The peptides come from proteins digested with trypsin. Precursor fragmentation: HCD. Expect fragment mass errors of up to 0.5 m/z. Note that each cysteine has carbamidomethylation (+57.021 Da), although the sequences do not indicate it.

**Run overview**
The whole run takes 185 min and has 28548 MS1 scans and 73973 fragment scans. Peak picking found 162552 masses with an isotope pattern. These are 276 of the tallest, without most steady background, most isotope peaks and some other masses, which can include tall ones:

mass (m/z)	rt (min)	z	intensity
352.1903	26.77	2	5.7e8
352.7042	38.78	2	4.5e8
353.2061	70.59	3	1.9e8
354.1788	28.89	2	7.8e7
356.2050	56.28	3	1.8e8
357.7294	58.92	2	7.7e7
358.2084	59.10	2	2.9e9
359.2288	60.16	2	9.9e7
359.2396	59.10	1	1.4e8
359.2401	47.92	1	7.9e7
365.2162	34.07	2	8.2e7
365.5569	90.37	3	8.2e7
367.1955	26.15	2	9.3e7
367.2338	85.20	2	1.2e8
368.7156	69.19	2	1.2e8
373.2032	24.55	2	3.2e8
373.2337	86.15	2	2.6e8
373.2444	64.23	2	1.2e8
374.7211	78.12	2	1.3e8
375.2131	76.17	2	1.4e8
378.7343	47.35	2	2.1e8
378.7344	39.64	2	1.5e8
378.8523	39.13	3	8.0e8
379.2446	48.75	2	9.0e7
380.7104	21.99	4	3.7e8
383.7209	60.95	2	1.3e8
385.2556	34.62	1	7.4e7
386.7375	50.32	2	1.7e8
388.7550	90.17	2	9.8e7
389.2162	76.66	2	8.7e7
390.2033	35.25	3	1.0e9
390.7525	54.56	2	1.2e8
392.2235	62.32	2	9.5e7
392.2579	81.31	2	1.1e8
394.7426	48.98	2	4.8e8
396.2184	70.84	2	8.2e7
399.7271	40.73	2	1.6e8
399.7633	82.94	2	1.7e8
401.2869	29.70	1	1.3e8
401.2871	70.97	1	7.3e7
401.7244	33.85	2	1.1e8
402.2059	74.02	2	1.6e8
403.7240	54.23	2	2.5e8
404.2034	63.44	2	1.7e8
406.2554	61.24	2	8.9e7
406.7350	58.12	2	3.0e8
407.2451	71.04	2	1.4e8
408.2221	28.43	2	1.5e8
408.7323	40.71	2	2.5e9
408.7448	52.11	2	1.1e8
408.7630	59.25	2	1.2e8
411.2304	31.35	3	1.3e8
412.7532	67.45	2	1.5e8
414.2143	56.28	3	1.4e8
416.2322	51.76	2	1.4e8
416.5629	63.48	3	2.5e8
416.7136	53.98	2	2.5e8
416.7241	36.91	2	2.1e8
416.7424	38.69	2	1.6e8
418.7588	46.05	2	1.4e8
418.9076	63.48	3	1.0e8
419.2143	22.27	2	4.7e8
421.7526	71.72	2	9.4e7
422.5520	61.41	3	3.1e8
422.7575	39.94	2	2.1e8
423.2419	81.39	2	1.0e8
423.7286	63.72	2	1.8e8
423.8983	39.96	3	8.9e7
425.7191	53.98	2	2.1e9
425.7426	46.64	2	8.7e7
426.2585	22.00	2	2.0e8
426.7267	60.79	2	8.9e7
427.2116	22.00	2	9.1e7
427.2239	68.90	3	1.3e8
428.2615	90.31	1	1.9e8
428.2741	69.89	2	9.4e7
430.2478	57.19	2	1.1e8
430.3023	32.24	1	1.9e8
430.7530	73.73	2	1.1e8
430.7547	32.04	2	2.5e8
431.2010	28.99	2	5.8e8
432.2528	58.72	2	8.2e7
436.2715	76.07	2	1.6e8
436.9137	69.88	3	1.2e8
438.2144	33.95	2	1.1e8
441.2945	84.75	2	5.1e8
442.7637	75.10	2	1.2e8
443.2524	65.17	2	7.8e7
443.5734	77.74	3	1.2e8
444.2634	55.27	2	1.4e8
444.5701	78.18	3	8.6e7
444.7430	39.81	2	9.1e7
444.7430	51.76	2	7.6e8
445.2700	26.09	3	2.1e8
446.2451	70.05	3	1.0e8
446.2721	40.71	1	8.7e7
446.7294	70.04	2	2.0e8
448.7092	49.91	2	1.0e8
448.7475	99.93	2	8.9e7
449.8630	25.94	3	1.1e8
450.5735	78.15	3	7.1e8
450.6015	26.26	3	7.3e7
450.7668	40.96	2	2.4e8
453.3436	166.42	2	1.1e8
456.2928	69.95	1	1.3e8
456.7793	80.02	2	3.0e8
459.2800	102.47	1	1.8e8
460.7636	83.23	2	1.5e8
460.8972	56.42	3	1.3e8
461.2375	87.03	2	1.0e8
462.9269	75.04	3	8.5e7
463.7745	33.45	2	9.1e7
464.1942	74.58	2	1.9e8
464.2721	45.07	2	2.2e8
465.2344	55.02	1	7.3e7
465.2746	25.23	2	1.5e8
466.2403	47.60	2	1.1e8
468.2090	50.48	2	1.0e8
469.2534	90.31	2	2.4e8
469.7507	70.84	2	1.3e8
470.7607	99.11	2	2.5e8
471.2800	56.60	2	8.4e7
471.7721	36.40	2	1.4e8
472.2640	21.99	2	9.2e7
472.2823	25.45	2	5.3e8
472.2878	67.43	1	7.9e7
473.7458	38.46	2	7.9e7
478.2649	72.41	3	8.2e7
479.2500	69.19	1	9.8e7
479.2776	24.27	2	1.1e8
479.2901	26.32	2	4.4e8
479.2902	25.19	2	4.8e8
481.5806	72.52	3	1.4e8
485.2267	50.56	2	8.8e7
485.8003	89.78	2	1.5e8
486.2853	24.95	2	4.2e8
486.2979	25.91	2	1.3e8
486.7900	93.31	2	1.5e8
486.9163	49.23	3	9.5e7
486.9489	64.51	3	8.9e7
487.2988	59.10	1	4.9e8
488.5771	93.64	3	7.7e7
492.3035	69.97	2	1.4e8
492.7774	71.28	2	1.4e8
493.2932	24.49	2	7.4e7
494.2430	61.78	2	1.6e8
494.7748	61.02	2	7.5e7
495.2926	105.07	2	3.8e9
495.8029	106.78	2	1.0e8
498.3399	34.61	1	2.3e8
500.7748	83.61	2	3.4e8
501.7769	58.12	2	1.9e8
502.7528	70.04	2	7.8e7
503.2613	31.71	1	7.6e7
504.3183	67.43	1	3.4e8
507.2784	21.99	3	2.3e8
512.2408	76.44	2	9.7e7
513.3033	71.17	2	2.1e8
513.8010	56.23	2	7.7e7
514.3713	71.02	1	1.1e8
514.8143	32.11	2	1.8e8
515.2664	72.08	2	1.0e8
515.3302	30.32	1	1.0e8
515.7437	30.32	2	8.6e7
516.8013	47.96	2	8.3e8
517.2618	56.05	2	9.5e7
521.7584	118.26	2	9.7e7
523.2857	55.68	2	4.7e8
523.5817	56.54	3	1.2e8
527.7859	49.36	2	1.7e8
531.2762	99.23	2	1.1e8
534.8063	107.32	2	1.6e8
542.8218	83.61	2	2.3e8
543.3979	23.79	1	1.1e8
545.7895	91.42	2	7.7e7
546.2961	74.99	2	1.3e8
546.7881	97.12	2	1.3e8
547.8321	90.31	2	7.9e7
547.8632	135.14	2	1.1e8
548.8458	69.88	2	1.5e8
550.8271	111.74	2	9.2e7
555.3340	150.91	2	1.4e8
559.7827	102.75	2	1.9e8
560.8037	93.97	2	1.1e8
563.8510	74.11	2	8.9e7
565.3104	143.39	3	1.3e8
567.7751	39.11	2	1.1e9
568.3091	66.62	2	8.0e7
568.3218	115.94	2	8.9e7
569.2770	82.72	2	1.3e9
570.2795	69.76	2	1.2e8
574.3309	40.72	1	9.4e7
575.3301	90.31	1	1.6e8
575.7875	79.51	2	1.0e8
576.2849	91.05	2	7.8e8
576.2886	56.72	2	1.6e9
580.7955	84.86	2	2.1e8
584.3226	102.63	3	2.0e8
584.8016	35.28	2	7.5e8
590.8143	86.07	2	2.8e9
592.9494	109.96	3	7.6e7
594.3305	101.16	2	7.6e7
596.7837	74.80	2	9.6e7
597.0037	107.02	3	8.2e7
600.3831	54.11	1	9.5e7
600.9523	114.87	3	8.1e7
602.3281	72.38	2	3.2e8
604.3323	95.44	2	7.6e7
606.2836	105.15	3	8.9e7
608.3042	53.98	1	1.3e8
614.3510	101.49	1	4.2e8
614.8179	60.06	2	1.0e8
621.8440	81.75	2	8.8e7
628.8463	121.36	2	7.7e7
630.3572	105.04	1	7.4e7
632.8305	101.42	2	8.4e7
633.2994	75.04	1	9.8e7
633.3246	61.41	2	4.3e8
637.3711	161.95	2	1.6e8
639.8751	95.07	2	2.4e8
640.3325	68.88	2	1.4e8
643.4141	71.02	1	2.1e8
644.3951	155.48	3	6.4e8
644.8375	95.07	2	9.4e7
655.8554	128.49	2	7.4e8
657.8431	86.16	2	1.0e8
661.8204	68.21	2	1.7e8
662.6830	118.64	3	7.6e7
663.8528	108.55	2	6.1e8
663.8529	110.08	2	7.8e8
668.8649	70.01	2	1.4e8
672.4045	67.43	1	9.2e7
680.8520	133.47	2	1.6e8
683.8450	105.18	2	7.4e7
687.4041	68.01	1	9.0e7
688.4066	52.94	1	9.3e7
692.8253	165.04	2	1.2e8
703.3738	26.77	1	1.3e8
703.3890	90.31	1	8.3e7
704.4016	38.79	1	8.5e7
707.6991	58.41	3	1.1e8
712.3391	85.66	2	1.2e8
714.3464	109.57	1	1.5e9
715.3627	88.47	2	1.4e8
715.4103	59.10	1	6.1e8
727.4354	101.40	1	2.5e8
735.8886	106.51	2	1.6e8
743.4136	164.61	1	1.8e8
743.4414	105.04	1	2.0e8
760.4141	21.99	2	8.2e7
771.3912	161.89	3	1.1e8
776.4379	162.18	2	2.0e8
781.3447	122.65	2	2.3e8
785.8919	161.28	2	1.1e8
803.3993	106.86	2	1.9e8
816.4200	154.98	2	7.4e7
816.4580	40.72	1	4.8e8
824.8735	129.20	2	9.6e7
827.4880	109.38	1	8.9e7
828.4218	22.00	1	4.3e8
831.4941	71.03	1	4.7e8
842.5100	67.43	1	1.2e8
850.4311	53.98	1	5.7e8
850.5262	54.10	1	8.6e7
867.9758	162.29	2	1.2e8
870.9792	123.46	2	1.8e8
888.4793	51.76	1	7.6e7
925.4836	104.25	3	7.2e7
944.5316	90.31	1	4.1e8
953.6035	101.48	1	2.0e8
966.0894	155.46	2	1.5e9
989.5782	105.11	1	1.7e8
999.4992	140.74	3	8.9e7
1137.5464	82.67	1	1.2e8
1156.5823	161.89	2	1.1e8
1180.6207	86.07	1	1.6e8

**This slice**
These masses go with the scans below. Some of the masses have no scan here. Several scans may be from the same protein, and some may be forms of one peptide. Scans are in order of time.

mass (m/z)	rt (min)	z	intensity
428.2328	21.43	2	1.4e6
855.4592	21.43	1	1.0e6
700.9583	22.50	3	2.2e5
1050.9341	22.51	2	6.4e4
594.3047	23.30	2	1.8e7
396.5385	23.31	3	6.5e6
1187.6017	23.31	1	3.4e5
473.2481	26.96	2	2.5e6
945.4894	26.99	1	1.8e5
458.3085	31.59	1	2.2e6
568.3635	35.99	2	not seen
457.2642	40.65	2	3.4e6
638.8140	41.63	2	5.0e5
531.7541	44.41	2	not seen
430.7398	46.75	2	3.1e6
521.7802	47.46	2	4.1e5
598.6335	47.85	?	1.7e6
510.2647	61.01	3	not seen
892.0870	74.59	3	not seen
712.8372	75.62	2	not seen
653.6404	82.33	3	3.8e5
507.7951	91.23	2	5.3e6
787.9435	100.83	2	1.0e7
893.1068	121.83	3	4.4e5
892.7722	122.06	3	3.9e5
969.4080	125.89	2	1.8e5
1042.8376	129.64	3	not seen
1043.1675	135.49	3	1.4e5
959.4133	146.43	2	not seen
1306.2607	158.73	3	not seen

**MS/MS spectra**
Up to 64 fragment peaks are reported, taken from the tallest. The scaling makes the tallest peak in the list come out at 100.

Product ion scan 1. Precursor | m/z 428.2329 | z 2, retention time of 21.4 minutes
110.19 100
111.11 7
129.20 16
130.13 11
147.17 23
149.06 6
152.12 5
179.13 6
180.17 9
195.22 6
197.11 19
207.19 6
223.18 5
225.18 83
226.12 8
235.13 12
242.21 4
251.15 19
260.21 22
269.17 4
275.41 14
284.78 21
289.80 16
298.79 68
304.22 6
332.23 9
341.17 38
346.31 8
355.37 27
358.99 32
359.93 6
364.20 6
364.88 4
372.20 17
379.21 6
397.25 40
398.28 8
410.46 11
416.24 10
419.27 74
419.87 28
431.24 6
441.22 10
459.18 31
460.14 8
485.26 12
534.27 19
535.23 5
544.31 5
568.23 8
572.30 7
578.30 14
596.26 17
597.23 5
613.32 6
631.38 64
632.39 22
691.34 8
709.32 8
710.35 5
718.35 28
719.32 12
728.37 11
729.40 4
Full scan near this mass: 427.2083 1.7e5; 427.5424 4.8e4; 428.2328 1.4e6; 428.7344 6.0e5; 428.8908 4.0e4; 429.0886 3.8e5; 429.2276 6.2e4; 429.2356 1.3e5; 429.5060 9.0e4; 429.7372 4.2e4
Best match: HSPHHLK (0.99)
Interpreted peaks: 129.20 (y1-H2O), 147.17 (y1), 197.11 (a2), 207.19 (b2-H2O), 225.18 (b2), 242.21 (y2-H2O), 260.21 (y2), 298.79 (b5(2+)), 304.22 (b3-H2O), 355.37 (b6(2+)), 379.21 (y3-H2O), 397.25 (y3), 398.28 (y3+i), 419.27 (precursor-H2O(2+)), 431.24 (a4), 441.22 (b4-H2O), 459.18 (b4), 460.14 (b4+i), 534.27 (y4), 535.23 (y4+i), 568.23 (a5), 578.30 (b5-H2O), 596.26 (b5), 597.23 (b5+i), 613.32 (y5-H2O), 631.38 (y5), 632.39 (y5+i), 691.34 (b6-H2O), 709.32 (b6), 718.35 (y6), 719.32 (y6+i)

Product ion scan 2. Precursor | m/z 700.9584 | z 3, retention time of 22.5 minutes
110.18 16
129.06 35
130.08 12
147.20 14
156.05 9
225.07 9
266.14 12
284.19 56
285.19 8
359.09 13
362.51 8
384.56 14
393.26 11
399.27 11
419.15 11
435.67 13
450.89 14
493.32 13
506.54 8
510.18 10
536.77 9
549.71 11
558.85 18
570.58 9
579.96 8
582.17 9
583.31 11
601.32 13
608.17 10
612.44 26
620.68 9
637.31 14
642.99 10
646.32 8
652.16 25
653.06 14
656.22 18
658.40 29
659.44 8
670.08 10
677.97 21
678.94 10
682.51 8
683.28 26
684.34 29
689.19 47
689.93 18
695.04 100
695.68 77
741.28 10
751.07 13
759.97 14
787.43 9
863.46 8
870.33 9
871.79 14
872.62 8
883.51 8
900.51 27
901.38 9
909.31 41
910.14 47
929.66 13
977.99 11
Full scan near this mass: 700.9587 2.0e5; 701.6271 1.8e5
Best match: KDDSHSAEDSEDEKEDHK (0.99)
Interpreted peaks: 110.18 (H immonium), 129.06 (y1-H2O), 147.20 (y1), 266.14 (y2-H2O), 284.19 (y2), 359.09 (b3), 393.26 (y6(2+)), 399.27 (y3), 450.89 (y7(2+)), 493.32 (b9(2+)), 536.77 (b10(2+)), 558.85 (y9(2+)), 583.31 (b5), 601.32 (b11(2+)), 656.22 (y5), 695.04 (precursor-H2O(3+)), 741.28 (b7), 759.97 (y13(2+)), 787.43 (b14(2+)), 870.33 (b8), 871.79 (y15(2+)), 900.51 (y7), 901.38 (y7+i), 909.31 (b16(2+)), 929.66 (y16(2+)), 977.99 (b17(2+) or y17-H2O(2+))

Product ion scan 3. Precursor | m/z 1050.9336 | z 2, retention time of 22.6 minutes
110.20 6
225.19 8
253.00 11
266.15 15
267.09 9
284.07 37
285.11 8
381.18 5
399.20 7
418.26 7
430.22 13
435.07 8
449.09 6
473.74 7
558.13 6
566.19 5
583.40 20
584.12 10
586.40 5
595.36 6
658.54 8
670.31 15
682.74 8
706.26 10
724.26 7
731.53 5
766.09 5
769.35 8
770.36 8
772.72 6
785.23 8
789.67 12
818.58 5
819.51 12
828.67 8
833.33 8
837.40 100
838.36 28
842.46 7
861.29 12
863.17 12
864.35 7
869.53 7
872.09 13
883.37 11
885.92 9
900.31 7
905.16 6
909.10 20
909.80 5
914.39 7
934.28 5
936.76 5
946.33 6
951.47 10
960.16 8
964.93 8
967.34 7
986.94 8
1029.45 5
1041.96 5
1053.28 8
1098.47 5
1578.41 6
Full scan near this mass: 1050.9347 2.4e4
Same neutral mass as scan 2, at another charge and at about the same time. Shared peaks include that scan's b5, y2, y3, y7 and y15(2+).
Best match: KDDSHSAEDSEDEKEDHK (0.99)
Interpreted peaks: 110.20 (H immonium), 266.15 (y2-H2O), 284.07 (y2), 381.18 (y3-H2O), 399.20 (y3), 418.26 (a4), 566.19 (b5-NH3), 583.40 (b5), 670.31 (b6), 724.26 (b7-NH3), 785.23 (y6), 819.51 (y14-H2O(2+)), 828.67 (y14(2+)), 842.46 (a8), 872.09 (y15(2+)), 883.37 (y7-NH3), 900.31 (y7), 967.34 (b9-H2O), 986.94 (y17(2+)), 1029.45 (y8), 1041.96 (precursor-H2O(2+)), 1098.47 (y9-H2O)

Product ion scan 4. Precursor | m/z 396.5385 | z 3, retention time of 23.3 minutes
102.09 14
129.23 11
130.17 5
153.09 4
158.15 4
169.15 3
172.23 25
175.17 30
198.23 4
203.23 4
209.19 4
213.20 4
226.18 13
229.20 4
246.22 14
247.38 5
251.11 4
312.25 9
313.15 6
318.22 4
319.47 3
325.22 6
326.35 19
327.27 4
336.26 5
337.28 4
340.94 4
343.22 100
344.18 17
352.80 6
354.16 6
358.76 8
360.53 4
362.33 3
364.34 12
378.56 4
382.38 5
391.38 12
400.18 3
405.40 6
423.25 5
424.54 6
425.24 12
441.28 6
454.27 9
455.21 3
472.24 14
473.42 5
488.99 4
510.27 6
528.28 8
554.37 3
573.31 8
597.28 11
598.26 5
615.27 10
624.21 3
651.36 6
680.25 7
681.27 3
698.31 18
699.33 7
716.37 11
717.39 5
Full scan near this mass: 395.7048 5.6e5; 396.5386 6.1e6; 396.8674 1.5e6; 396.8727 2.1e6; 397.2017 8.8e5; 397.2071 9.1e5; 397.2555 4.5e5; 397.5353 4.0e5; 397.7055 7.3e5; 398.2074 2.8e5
Best match: KPQSSSTEPAR (0.99)
Interpreted peaks: 158.15 (y1-NH3), 172.23 (y3(2+)), 175.17 (y1), 226.18 (b2), 246.22 (y2), 325.22 (y3-H2O), 336.26 (b3-H2O), 343.22 (y3), 354.16 (b3), 358.76 (b7(2+)), 441.28 (b4), 454.27 (y4-H2O), 472.24 (y4), 473.42 (y4+i), 528.28 (b5), 573.31 (y5), 597.28 (b6-H2O), 615.27 (b6), 698.31 (b7-H2O), 716.37 (b7), 717.39 (b7+i)

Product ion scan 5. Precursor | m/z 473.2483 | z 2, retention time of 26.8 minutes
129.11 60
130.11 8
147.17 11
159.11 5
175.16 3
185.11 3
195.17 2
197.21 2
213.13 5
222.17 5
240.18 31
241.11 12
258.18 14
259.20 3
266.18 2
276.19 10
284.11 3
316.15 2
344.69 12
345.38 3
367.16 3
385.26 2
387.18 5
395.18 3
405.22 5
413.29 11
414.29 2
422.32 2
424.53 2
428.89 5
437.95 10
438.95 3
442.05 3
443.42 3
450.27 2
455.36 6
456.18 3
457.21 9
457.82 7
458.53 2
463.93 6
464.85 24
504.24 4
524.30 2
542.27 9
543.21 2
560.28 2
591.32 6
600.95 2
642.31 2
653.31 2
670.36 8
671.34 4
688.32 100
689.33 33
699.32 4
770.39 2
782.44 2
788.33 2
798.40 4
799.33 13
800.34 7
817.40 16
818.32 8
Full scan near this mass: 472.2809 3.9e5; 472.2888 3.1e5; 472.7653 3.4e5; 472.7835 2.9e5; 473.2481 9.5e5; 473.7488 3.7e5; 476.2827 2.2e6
Best match: KEPSVEEK (0.99)
Interpreted peaks: 129.11 (y1-H2O), 147.17 (y1), 240.18 (b2-H2O), 258.18 (b2), 276.19 (y2), 344.69 (y6(2+)), 387.18 (y3-H2O), 405.22 (y3), 504.24 (y4), 524.30 (b5-NH3), 591.32 (y5), 653.31 (b6-NH3), 670.36 (b6), 688.32 (y6), 689.33 (y6+i), 799.33 (b7), 817.40 (y7), 818.32 (y7+i)

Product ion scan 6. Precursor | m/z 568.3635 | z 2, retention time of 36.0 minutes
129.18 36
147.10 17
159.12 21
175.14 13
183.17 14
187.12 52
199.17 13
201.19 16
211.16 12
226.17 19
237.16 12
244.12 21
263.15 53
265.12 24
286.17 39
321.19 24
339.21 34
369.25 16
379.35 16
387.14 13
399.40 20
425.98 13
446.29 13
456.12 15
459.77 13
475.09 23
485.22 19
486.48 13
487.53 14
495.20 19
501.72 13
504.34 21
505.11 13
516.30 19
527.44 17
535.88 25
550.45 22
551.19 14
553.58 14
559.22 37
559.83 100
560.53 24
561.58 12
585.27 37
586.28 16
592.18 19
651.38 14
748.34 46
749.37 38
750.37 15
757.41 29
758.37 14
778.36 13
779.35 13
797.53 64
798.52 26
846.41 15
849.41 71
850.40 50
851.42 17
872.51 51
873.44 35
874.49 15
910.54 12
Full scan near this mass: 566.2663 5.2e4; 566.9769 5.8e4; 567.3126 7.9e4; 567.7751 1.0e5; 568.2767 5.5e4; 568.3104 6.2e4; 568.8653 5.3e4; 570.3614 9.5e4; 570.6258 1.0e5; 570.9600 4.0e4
Best match: KPIPSKPQLK (0.98)
Interpreted peaks: 129.18 (y1-H2O), 147.10 (y1), 226.17 (b2), 321.19 (b3-H2O), 339.21 (b3), 399.40 (y7(2+)), 485.22 (y4), 504.34 (y9(2+)), 559.22 (precursor-H2O(2+)), 651.38 (b6), 748.34 (b7), 797.53 (y7), 798.52 (y7+i), 910.54 (y8)

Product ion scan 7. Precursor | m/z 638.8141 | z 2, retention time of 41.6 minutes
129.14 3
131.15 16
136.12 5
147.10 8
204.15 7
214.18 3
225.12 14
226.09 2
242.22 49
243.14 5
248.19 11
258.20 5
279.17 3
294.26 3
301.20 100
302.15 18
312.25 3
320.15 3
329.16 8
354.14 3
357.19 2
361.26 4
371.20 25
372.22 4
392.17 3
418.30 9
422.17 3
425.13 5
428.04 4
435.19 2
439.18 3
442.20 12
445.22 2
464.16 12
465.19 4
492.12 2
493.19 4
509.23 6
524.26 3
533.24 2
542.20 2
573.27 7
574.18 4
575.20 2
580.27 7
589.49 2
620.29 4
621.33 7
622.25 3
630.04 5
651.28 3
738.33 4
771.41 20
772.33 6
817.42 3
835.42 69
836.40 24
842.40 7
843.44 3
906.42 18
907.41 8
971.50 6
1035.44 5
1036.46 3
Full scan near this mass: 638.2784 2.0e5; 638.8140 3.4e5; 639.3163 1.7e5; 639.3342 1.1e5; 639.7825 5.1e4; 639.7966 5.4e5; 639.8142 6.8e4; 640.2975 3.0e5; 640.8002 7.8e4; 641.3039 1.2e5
Best match: LQEAPSAASQM(+15.99)K (0.99)
Interpreted peaks: 129.14 (y1-H2O), 147.10 (y1), 214.18 (a2), 225.12 (b2-NH3), 242.22 (b2), 294.26 (y2), 354.14 (b3-NH3), 371.20 (b3), 372.22 (b3+i), 418.30 (y8(2+)), 422.17 (y3), 425.13 (b4-NH3), 442.20 (b4), 509.23 (y4), 580.27 (y5), 651.28 (y6), 738.33 (y7), 817.42 (y8-H2O), 835.42 (y8), 836.40 (y8+i), 906.42 (y9), 907.41 (y9+i), 1035.44 (y10), 1036.46 (y10+i)

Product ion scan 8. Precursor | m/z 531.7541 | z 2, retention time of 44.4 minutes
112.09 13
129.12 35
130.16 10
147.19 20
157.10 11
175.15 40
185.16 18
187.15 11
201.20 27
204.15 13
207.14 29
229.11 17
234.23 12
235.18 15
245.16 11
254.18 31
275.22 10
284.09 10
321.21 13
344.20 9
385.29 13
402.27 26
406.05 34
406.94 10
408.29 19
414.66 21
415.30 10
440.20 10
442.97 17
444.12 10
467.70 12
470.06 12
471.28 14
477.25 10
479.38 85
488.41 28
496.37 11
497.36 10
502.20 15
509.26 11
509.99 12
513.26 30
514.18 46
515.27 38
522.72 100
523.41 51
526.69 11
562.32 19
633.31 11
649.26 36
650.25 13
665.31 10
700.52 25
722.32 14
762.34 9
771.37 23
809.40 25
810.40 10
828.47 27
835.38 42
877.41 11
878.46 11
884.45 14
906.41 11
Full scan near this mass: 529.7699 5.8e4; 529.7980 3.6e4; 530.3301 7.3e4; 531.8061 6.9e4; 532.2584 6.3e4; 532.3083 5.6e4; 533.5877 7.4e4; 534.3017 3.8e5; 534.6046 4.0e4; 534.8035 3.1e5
Best match: QGDLSCQVR (0.99)
Interpreted peaks: 157.10 (y1-H2O), 175.15 (y1), 284.09 (b3-NH3), 385.29 (y3-NH3), 402.27 (y3), 522.72 (precursor-H2O(2+)), 562.32 (y4), 633.31 (a6), 649.26 (y5), 650.25 (y5+i), 762.34 (y6), 771.37 (b7-H2O), 877.41 (y7)

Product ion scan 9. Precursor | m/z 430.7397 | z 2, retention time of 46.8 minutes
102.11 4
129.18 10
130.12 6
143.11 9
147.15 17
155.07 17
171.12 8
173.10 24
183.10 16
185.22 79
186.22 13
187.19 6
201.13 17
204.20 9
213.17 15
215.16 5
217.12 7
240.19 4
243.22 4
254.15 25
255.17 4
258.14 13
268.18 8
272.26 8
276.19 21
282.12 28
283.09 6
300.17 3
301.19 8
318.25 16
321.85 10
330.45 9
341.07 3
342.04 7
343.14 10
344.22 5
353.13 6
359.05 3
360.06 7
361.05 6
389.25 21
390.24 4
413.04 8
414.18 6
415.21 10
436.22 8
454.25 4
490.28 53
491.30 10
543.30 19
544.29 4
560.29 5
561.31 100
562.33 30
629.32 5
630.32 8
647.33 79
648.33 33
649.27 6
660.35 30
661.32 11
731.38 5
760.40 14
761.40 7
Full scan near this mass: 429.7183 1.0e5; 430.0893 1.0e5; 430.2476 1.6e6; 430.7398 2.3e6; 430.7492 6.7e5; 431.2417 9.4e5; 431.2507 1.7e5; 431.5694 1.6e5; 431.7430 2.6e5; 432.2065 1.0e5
Best match: EAVATLEK (0.99)
Interpreted peaks: 102.11 (a1), 129.18 (y1-H2O), 147.15 (y1), 173.10 (a2), 183.10 (b2-H2O), 201.13 (b2), 258.14 (y2-H2O), 276.19 (y2), 282.12 (b3-H2O), 300.17 (b3), 353.13 (b4-H2O), 389.25 (y3), 390.24 (y3+i), 454.25 (b5-H2O), 490.28 (y4), 491.30 (y4+i), 543.30 (y5-H2O), 561.31 (y5), 562.33 (y5+i), 660.35 (y6), 661.32 (y6+i), 731.38 (y7)

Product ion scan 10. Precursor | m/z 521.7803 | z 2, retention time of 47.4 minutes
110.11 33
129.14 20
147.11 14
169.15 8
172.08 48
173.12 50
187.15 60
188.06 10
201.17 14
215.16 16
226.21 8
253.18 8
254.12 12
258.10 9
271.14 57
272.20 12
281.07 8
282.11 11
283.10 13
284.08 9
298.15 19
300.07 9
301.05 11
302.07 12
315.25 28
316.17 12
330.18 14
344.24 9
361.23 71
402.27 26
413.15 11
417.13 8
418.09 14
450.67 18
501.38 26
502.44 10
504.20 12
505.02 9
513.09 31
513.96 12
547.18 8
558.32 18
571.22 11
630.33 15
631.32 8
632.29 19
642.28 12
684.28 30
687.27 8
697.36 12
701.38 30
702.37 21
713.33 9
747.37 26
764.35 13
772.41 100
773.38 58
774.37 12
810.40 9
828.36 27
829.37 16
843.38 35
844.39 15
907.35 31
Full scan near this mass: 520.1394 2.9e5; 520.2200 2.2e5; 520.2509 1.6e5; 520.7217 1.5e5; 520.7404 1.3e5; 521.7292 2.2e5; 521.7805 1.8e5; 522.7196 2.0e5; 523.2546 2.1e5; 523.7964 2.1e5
Best match: NGVAAEVSPAK (0.99)
Interpreted peaks: 129.14 (y1-H2O), 147.11 (y1), 172.08 (b2), 201.17 (y2-NH3), 253.18 (b3-H2O), 254.12 (b3-NH3), 271.14 (b3), 298.15 (y3-NH3), 315.25 (y3), 402.27 (y4), 413.15 (b5), 501.38 (y5), 502.44 (y5+i), 513.09 (precursor-H2O(2+)), 630.33 (y6), 631.32 (y6+i), 701.38 (y7), 772.41 (y8), 773.38 (y8+i)

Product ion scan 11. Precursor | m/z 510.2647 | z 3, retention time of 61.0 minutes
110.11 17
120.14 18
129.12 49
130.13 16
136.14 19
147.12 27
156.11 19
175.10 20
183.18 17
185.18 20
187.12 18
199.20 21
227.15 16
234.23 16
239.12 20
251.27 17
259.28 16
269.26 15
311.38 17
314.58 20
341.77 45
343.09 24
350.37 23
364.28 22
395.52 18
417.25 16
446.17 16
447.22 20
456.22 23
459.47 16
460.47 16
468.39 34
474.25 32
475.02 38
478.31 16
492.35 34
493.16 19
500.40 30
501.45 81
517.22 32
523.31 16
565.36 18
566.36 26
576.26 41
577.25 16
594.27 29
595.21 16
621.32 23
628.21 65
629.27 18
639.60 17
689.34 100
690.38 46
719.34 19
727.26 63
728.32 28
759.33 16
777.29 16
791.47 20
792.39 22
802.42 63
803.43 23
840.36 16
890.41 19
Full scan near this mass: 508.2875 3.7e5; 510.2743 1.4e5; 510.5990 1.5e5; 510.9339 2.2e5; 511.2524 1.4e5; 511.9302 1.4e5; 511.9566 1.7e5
Best match: THTCQVIIENVSK (0.99)
Interpreted peaks: 110.11 (H immonium), 120.14 (b2(2+)), 129.12 (y1-H2O), 147.12 (y1), 234.23 (y2), 239.12 (b2), 314.58 (b5(2+)), 364.28 (b6(2+)), 447.22 (y4), 468.39 (b8-H2O(2+)), 576.26 (y5), 577.25 (y5+i), 628.21 (b5), 629.27 (b5+i), 689.34 (y6), 690.38 (y6+i), 727.26 (b6), 728.32 (b6+i), 802.42 (y7), 803.43 (y7+i), 840.36 (b7)

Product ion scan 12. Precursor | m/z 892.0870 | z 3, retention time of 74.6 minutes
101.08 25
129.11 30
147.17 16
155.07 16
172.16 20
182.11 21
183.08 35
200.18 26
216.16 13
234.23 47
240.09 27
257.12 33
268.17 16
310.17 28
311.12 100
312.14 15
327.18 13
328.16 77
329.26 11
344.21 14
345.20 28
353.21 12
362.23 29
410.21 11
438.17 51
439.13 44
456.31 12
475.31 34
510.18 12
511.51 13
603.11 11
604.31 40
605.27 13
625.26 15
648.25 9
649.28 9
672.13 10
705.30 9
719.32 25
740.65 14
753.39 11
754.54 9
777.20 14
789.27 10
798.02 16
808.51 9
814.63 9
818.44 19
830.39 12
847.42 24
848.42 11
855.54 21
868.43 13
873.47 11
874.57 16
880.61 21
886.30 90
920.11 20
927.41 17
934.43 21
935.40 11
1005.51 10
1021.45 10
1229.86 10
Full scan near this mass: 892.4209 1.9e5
Best match: QAQQPLGIEDKDDSQSSQDELQSK (0.99)
Interpreted peaks: 101.08 (a1), 129.11 (y1-H2O), 147.17 (y1), 172.16 (a2), 182.11 (b2-H2O), 183.08 (b2-NH3), 200.18 (b2), 216.16 (y2-H2O), 234.23 (y2), 310.17 (b3-H2O), 311.12 (b3-NH3), 328.16 (b3), 344.21 (y3-H2O), 345.20 (y3-NH3), 362.23 (y3), 438.17 (b4-H2O), 456.31 (b4), 475.31 (y4), 604.31 (y5), 605.27 (y5+i), 648.25 (b6-H2O), 705.30 (b7-H2O), 719.32 (y6), 740.65 (y20(3+)), 798.02 (y14(2+)), 808.51 (a8), 818.44 (b8-H2O or b15-H2O(2+)), 830.39 (y7-NH3), 847.42 (y7), 848.42 (y7+i), 855.54 (y15(2+)), 886.30 (precursor-H2O(3+)), 920.11 (y16(2+)), 934.43 (y8), 935.40 (y8+i), 1021.45 (y9)

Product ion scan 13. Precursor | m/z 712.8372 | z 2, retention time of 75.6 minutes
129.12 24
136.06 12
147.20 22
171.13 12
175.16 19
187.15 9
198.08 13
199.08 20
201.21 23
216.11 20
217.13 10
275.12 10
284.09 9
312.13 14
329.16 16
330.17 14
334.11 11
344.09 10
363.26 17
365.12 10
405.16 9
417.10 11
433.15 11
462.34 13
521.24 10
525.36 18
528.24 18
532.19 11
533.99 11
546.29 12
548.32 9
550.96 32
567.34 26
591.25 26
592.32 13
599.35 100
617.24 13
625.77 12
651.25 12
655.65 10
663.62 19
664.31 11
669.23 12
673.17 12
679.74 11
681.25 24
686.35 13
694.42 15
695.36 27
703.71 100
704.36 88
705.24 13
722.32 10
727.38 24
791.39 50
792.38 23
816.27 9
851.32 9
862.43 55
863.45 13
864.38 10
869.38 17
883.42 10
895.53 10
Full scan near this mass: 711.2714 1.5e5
Best match: QSMSEASLEVTSR (0.99)
Interpreted peaks: 175.16 (y1), 198.08 (b2-H2O), 199.08 (b2-NH3), 216.11 (b2), 329.16 (b3-H2O), 363.26 (y3), 417.10 (b4-NH3), 462.34 (y4), 591.25 (y5), 592.32 (y5+i), 617.24 (b6-NH3), 686.35 (y6-H2O), 703.71 (precursor-H2O(2+)), 704.36 (y6), 705.24 (y6+i), 791.39 (y7), 792.38 (y7+i), 862.43 (y8), 863.45 (y8+i)

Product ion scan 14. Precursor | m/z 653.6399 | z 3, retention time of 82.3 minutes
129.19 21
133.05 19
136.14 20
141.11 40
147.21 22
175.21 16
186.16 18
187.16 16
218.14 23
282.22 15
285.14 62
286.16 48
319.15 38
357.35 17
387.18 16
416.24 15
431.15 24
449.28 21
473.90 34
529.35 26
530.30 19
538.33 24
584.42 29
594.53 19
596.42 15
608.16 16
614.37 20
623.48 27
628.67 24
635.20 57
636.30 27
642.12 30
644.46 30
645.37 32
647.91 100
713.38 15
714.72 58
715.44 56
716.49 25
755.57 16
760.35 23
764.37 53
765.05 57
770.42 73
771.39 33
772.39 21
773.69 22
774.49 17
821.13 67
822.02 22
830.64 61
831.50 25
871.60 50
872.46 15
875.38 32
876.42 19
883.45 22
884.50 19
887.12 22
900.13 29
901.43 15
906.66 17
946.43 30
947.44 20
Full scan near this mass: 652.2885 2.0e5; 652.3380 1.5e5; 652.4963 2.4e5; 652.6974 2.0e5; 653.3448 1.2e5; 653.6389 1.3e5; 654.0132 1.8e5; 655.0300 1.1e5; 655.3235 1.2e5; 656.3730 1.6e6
Best match: CGTLVCTHEEQDILQR (0.99)
Interpreted peaks: 133.05 (a1), 175.21 (y1), 218.14 (b2), 285.14 (y2-H2O), 319.15 (b3), 416.24 (y3), 529.35 (y4), 584.42 (y9(2+)), 635.20 (y10(2+)), 644.46 (y5), 647.91 (precursor-H2O(3+)), 714.72 (y11(2+)), 764.37 (y12(2+)), 821.13 (y13(2+)), 871.60 (y14(2+)), 883.45 (y7-H2O), 900.13 (y15(2+)), 901.43 (y7)

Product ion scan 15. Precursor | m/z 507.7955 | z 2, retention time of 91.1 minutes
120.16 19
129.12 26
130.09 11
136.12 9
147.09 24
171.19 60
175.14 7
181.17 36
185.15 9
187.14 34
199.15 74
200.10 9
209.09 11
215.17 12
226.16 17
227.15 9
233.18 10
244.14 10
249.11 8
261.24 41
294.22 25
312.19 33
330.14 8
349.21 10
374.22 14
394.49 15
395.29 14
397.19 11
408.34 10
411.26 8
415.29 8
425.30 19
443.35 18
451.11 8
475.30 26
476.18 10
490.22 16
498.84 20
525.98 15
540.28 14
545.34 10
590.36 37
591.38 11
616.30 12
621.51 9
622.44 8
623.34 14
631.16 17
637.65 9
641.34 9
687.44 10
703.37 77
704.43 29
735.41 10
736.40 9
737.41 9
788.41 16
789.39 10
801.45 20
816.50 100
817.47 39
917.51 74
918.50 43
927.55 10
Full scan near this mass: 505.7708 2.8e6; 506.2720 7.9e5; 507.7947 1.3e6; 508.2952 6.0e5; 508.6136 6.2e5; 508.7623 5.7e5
Best match: PTILDTINK (0.99)
Interpreted peaks: 129.12 (y1-H2O), 147.09 (y1), 171.19 (a2), 181.17 (b2-H2O), 199.15 (b2), 244.14 (y2-NH3), 261.24 (y2), 294.22 (b3-H2O), 312.19 (b3), 374.22 (y3), 425.30 (b4), 475.30 (y4), 476.18 (y4+i), 498.84 (precursor-H2O(2+)), 540.28 (b5), 590.36 (y5), 591.38 (y5+i), 623.34 (b6-H2O), 641.34 (b6), 703.37 (y6), 704.43 (y6+i), 816.50 (y7), 817.47 (y7+i), 917.51 (y8), 918.50 (y8+i)

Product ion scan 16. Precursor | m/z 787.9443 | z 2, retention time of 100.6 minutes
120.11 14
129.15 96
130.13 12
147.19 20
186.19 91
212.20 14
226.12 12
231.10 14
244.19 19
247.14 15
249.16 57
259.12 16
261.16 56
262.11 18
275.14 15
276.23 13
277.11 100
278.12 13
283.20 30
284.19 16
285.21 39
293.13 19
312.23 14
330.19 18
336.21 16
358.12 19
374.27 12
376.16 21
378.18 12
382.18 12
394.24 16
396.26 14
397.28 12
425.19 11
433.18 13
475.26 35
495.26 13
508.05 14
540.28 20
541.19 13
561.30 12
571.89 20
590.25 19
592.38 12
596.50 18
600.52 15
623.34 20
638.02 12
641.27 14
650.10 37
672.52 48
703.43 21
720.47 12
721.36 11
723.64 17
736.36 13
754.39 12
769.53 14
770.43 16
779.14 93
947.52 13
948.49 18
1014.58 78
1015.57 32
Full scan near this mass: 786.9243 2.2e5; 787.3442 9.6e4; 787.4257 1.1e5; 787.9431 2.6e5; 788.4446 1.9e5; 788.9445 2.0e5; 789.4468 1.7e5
Relative to scan 15, the neutral mass is about 560.30 Da heavier. The peaks in common include scan 15's y1, y2, y3, y4, y5 and y6.
Best match: EFVGKPTILDTINK (0.99)
Interpreted peaks: 120.11 (F immonium), 129.15 (y1-H2O), 147.19 (y1), 249.16 (a2), 259.12 (b2-H2O), 261.16 (y2), 277.11 (b2), 358.12 (b3-H2O), 374.27 (y3), 376.16 (b3), 433.18 (b4), 475.26 (y4), 561.30 (b5), 571.89 (y10(2+)), 590.25 (y5), 600.52 (y11(2+)), 641.27 (b6-NH3), 650.10 (y12(2+)), 703.43 (y6), 723.64 (y13(2+)), 779.14 (precursor-H2O(2+)), 1014.58 (y9), 1015.57 (y9+i)

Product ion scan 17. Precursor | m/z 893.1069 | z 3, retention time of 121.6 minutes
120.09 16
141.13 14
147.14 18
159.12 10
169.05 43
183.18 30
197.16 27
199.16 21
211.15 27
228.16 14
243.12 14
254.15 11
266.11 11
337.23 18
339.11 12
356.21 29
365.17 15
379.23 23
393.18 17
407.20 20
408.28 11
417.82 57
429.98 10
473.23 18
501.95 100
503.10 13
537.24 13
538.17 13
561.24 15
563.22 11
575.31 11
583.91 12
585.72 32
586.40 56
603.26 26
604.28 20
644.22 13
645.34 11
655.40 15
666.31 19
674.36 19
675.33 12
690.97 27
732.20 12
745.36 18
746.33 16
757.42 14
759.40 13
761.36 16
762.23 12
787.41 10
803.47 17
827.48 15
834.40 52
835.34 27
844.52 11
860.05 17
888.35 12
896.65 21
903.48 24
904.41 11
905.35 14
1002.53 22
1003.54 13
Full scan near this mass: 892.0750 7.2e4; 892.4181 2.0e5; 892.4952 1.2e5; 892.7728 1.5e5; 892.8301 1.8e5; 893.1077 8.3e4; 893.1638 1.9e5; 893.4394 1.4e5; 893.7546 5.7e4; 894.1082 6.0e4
Best match: LNQLESSLWEEASDEGTLGGSPTKK at M+1 (0.90)
Interpreted peaks: 147.14 (y1), 159.12 (W immonium), 211.15 (b2-NH3), 228.16 (b2), 356.21 (b3), 473.23 (y4), 586.40 (y12-H2O(2+)), 674.36 (y7 or y14(2+)), 787.41 (y8), 803.47 (y16(2+)), 888.35 (y9), 896.65 (y17(2+))

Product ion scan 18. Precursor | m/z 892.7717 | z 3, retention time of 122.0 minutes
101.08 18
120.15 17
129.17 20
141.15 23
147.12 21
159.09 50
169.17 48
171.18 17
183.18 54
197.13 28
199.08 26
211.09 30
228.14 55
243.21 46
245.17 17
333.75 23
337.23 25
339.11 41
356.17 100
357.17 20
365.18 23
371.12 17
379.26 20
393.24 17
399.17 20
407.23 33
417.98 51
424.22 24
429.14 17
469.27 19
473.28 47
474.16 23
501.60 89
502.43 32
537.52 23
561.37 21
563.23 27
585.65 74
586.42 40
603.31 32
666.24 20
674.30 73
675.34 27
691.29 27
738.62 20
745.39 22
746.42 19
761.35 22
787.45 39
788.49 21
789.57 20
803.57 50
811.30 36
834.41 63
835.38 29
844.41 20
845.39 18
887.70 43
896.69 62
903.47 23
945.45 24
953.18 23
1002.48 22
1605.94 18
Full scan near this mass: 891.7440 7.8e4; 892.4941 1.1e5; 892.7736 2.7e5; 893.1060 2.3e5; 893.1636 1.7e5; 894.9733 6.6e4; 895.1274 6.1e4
Best match: LNQLESSLWEEASDEGTLGGSPTKK (0.99)
Interpreted peaks: 147.12 (y1), 159.09 (W immonium), 211.09 (b2-NH3), 228.14 (b2), 339.11 (b3-NH3), 356.17 (b3), 357.17 (b3+i), 469.27 (b4), 473.28 (y4), 674.30 (y7 or y14(2+)), 787.45 (y8), 788.49 (y8+i), 803.57 (y16(2+)), 896.69 (y17(2+)), 945.45 (y10 or b17(2+)), 953.18 (y18(2+))

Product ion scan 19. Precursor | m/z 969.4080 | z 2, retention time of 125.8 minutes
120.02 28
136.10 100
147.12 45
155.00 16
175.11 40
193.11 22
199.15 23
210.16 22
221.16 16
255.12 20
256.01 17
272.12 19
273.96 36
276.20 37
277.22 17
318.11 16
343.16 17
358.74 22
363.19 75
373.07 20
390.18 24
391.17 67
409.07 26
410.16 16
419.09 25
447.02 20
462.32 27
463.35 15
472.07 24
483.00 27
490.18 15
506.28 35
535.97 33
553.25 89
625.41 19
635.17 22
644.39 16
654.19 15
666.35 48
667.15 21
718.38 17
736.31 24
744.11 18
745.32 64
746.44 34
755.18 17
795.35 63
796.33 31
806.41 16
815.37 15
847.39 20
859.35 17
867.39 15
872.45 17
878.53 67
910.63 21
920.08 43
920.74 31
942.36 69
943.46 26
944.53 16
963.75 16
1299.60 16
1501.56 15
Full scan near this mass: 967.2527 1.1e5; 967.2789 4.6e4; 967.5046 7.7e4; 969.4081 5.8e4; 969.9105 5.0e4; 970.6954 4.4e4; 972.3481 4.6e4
Best match: ESGYSDDEIM(+15.99)ELW(+3.99)STR (0.90)
Interpreted peaks: 136.10 (Y immonium), 175.11 (y1), 199.15 (b2-H2O), 273.96 (b3), 276.20 (y2), 363.19 (y3), 409.07 (a4), 419.09 (b4-H2O), 553.25 (y4), 666.35 (y5), 667.15 (y5+i), 736.31 (b7-H2O), 795.35 (y6), 796.33 (y6+i), 942.36 (y7), 943.46 (y7+i), 1299.60 (y10), 1501.56 (y12)

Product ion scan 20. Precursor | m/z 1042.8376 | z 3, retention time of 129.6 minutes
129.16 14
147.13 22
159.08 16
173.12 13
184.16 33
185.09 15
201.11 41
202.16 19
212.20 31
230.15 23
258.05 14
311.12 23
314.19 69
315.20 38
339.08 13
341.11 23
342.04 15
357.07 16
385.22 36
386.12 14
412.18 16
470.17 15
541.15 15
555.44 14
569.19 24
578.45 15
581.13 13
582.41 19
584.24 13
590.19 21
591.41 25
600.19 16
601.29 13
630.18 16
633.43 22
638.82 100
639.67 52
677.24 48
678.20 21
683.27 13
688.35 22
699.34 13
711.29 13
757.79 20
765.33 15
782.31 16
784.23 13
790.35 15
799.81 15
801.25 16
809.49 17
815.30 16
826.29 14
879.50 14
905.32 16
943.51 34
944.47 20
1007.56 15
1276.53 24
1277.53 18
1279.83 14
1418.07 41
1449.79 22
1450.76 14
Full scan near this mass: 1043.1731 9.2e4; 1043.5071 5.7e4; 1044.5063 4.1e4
Best match: AELAPVNTEGALLDNGSVVPNCDISNGGSQK (0.90)
Interpreted peaks: 129.16 (y1-H2O), 147.13 (y1), 173.12 (a2), 201.11 (b2), 314.19 (b3), 385.22 (b4), 590.19 (y6 or y11(2+)), 638.82 (y12(2+)), 677.24 (y7), 678.20 (y7+i), 688.35 (y13(2+)), 790.35 (y8), 905.32 (y9), 1276.53 (y12), 1277.53 (y12+i), 1279.83 (b13)

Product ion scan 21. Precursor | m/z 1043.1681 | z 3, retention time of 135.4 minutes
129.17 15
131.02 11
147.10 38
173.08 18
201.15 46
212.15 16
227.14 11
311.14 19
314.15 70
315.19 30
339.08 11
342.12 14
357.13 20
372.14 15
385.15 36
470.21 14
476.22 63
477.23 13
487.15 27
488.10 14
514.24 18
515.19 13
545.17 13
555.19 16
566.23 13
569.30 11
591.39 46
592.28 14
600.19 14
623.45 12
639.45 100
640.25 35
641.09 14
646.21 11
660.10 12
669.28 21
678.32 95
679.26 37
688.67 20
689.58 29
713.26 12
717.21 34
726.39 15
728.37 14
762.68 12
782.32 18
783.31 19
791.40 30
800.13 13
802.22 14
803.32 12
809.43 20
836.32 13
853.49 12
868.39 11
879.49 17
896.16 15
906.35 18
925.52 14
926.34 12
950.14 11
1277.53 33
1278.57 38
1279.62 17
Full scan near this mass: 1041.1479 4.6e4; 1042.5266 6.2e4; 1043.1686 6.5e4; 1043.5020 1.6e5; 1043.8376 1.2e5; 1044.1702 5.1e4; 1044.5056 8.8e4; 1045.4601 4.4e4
Against scan 20, the neutral mass is about 0.99 Da heavier. Recurring here: scan 20's b2, b3, b4 and y1.
Best match: AELAPVNTEGALLDNGSVVPNCDISN(+0.98)GGSQK (0.85)
Interpreted peaks: 147.10 (y1), 173.08 (a2), 201.15 (b2), 314.15 (b3), 385.15 (b4), 476.22 (y5), 477.23 (y5+i), 591.39 (y6), 592.28 (y6+i), 639.45 (y12(2+)), 678.32 (y7), 679.26 (y7+i), 782.32 (y15(2+)), 783.31 (b16(2+)), 791.40 (y8), 906.35 (y9), 925.52 (b9), 1277.53 (y12)

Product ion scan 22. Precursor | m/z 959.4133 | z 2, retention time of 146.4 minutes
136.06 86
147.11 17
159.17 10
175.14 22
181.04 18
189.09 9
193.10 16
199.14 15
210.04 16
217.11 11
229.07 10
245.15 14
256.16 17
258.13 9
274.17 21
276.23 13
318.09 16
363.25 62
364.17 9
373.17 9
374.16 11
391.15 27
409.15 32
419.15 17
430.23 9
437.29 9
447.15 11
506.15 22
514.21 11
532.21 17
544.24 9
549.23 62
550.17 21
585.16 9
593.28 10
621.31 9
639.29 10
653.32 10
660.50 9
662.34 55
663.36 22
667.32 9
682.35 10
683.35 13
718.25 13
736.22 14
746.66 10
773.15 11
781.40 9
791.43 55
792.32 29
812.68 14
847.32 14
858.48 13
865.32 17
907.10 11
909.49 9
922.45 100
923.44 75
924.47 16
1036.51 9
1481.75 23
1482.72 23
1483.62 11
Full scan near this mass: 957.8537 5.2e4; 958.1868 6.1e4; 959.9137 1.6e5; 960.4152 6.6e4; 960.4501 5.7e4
Compared with scan 19, the neutral mass is about 19.99 Da lighter. Shared peaks include that scan's b3, y1, y2 and y3. Moved by the same mass: that scan's y7 to 922.45, y12 to 1481.75.
Best match: ESGYSDDEIMELWSTR (0.99)
Interpreted peaks: 136.06 (Y immonium), 159.17 (W immonium), 175.14 (y1), 189.09 (a2), 199.14 (b2-H2O), 217.11 (b2), 256.16 (b3-H2O), 258.13 (y2-H2O), 274.17 (b3), 276.23 (y2), 363.25 (y3), 364.17 (y3+i), 409.15 (a4), 419.15 (b4-H2O), 437.29 (b4), 506.15 (b5-H2O), 549.23 (y4), 550.17 (y4+i), 621.31 (b6-H2O), 639.29 (b6), 662.34 (y5), 663.36 (y5+i), 736.22 (b7-H2O), 791.43 (y6), 792.32 (y6+i), 865.32 (b8-H2O), 922.45 (y7), 923.44 (y7+i), 1481.75 (y12), 1482.72 (y12+i)

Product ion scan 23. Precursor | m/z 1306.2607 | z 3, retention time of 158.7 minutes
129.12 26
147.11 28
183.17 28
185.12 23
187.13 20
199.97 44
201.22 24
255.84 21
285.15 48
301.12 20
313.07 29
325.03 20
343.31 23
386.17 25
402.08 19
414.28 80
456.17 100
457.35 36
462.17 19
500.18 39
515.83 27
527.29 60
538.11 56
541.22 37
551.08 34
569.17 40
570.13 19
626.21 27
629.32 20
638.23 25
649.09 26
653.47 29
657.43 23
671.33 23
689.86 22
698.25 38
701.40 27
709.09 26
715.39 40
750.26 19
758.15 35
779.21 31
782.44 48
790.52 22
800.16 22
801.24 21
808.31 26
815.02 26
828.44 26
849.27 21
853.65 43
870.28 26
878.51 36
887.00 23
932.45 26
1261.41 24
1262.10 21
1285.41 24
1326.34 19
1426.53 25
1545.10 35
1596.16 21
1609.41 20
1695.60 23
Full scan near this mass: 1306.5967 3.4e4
Best match: LTQAIAETPEN(+0.98)DIPETEVEDDEGWMSHVLQFEDK (0.40)
Interpreted peaks: 129.12 (y1-H2O), 147.11 (y1), 187.13 (a2), 343.31 (b3), 386.17 (a4), 414.28 (b4), 527.29 (b5), 538.11 (y4), 779.21 (y6), 828.44 (b8), 878.51 (y7), 1545.10 (y26(2+)), 1596.16 (y27(2+)), 1695.60 (y29(2+))

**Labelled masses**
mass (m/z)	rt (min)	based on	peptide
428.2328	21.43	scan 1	HSPHHLK
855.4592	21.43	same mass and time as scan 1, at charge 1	HSPHHLK
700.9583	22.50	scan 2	KDDSHSAEDSEDEKEDHK
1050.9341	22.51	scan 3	KDDSHSAEDSEDEKEDHK
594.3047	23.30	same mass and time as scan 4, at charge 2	KPQSSSTEPAR
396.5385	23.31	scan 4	KPQSSSTEPAR
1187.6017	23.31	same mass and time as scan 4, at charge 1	KPQSSSTEPAR
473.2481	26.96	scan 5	KEPSVEEK
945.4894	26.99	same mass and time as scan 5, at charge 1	KEPSVEEK
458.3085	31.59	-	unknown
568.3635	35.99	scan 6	KPIPSKPQLK
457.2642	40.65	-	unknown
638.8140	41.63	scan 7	LQEAPSAASQM(+15.99)K
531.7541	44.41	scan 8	QGDLSCQVR
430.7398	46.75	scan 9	EAVATLEK
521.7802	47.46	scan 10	NGVAAEVSPAK
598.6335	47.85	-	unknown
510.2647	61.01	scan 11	THTCQVIIENVSK
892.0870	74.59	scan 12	QAQQPLGIEDKDDSQSSQDELQSK
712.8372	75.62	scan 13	QSMSEASLEVTSR
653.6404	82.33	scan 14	CGTLVCTHEEQDILQR
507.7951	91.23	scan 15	PTILDTINK
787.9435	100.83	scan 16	EFVGKPTILDTINK
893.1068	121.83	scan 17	LNQLESSLWEEASDEGTLGGSPTKK at M+1
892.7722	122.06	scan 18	LNQLESSLWEEASDEGTLGGSPTKK
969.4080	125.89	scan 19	ESGYSDDEIM(+15.99)ELW(+3.99)STR
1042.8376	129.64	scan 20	AELAPVNTEGALLDNGSVVPNCDISNGGSQK
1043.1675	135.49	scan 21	AELAPVNTEGALLDNGSVVPNCDISN(+0.98)GGSQK
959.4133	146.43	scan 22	ESGYSDDEIMELWSTR
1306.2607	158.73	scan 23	LTQAIAETPEN(+0.98)DIPETEVEDDEGWMSHVLQFEDK (only a guess)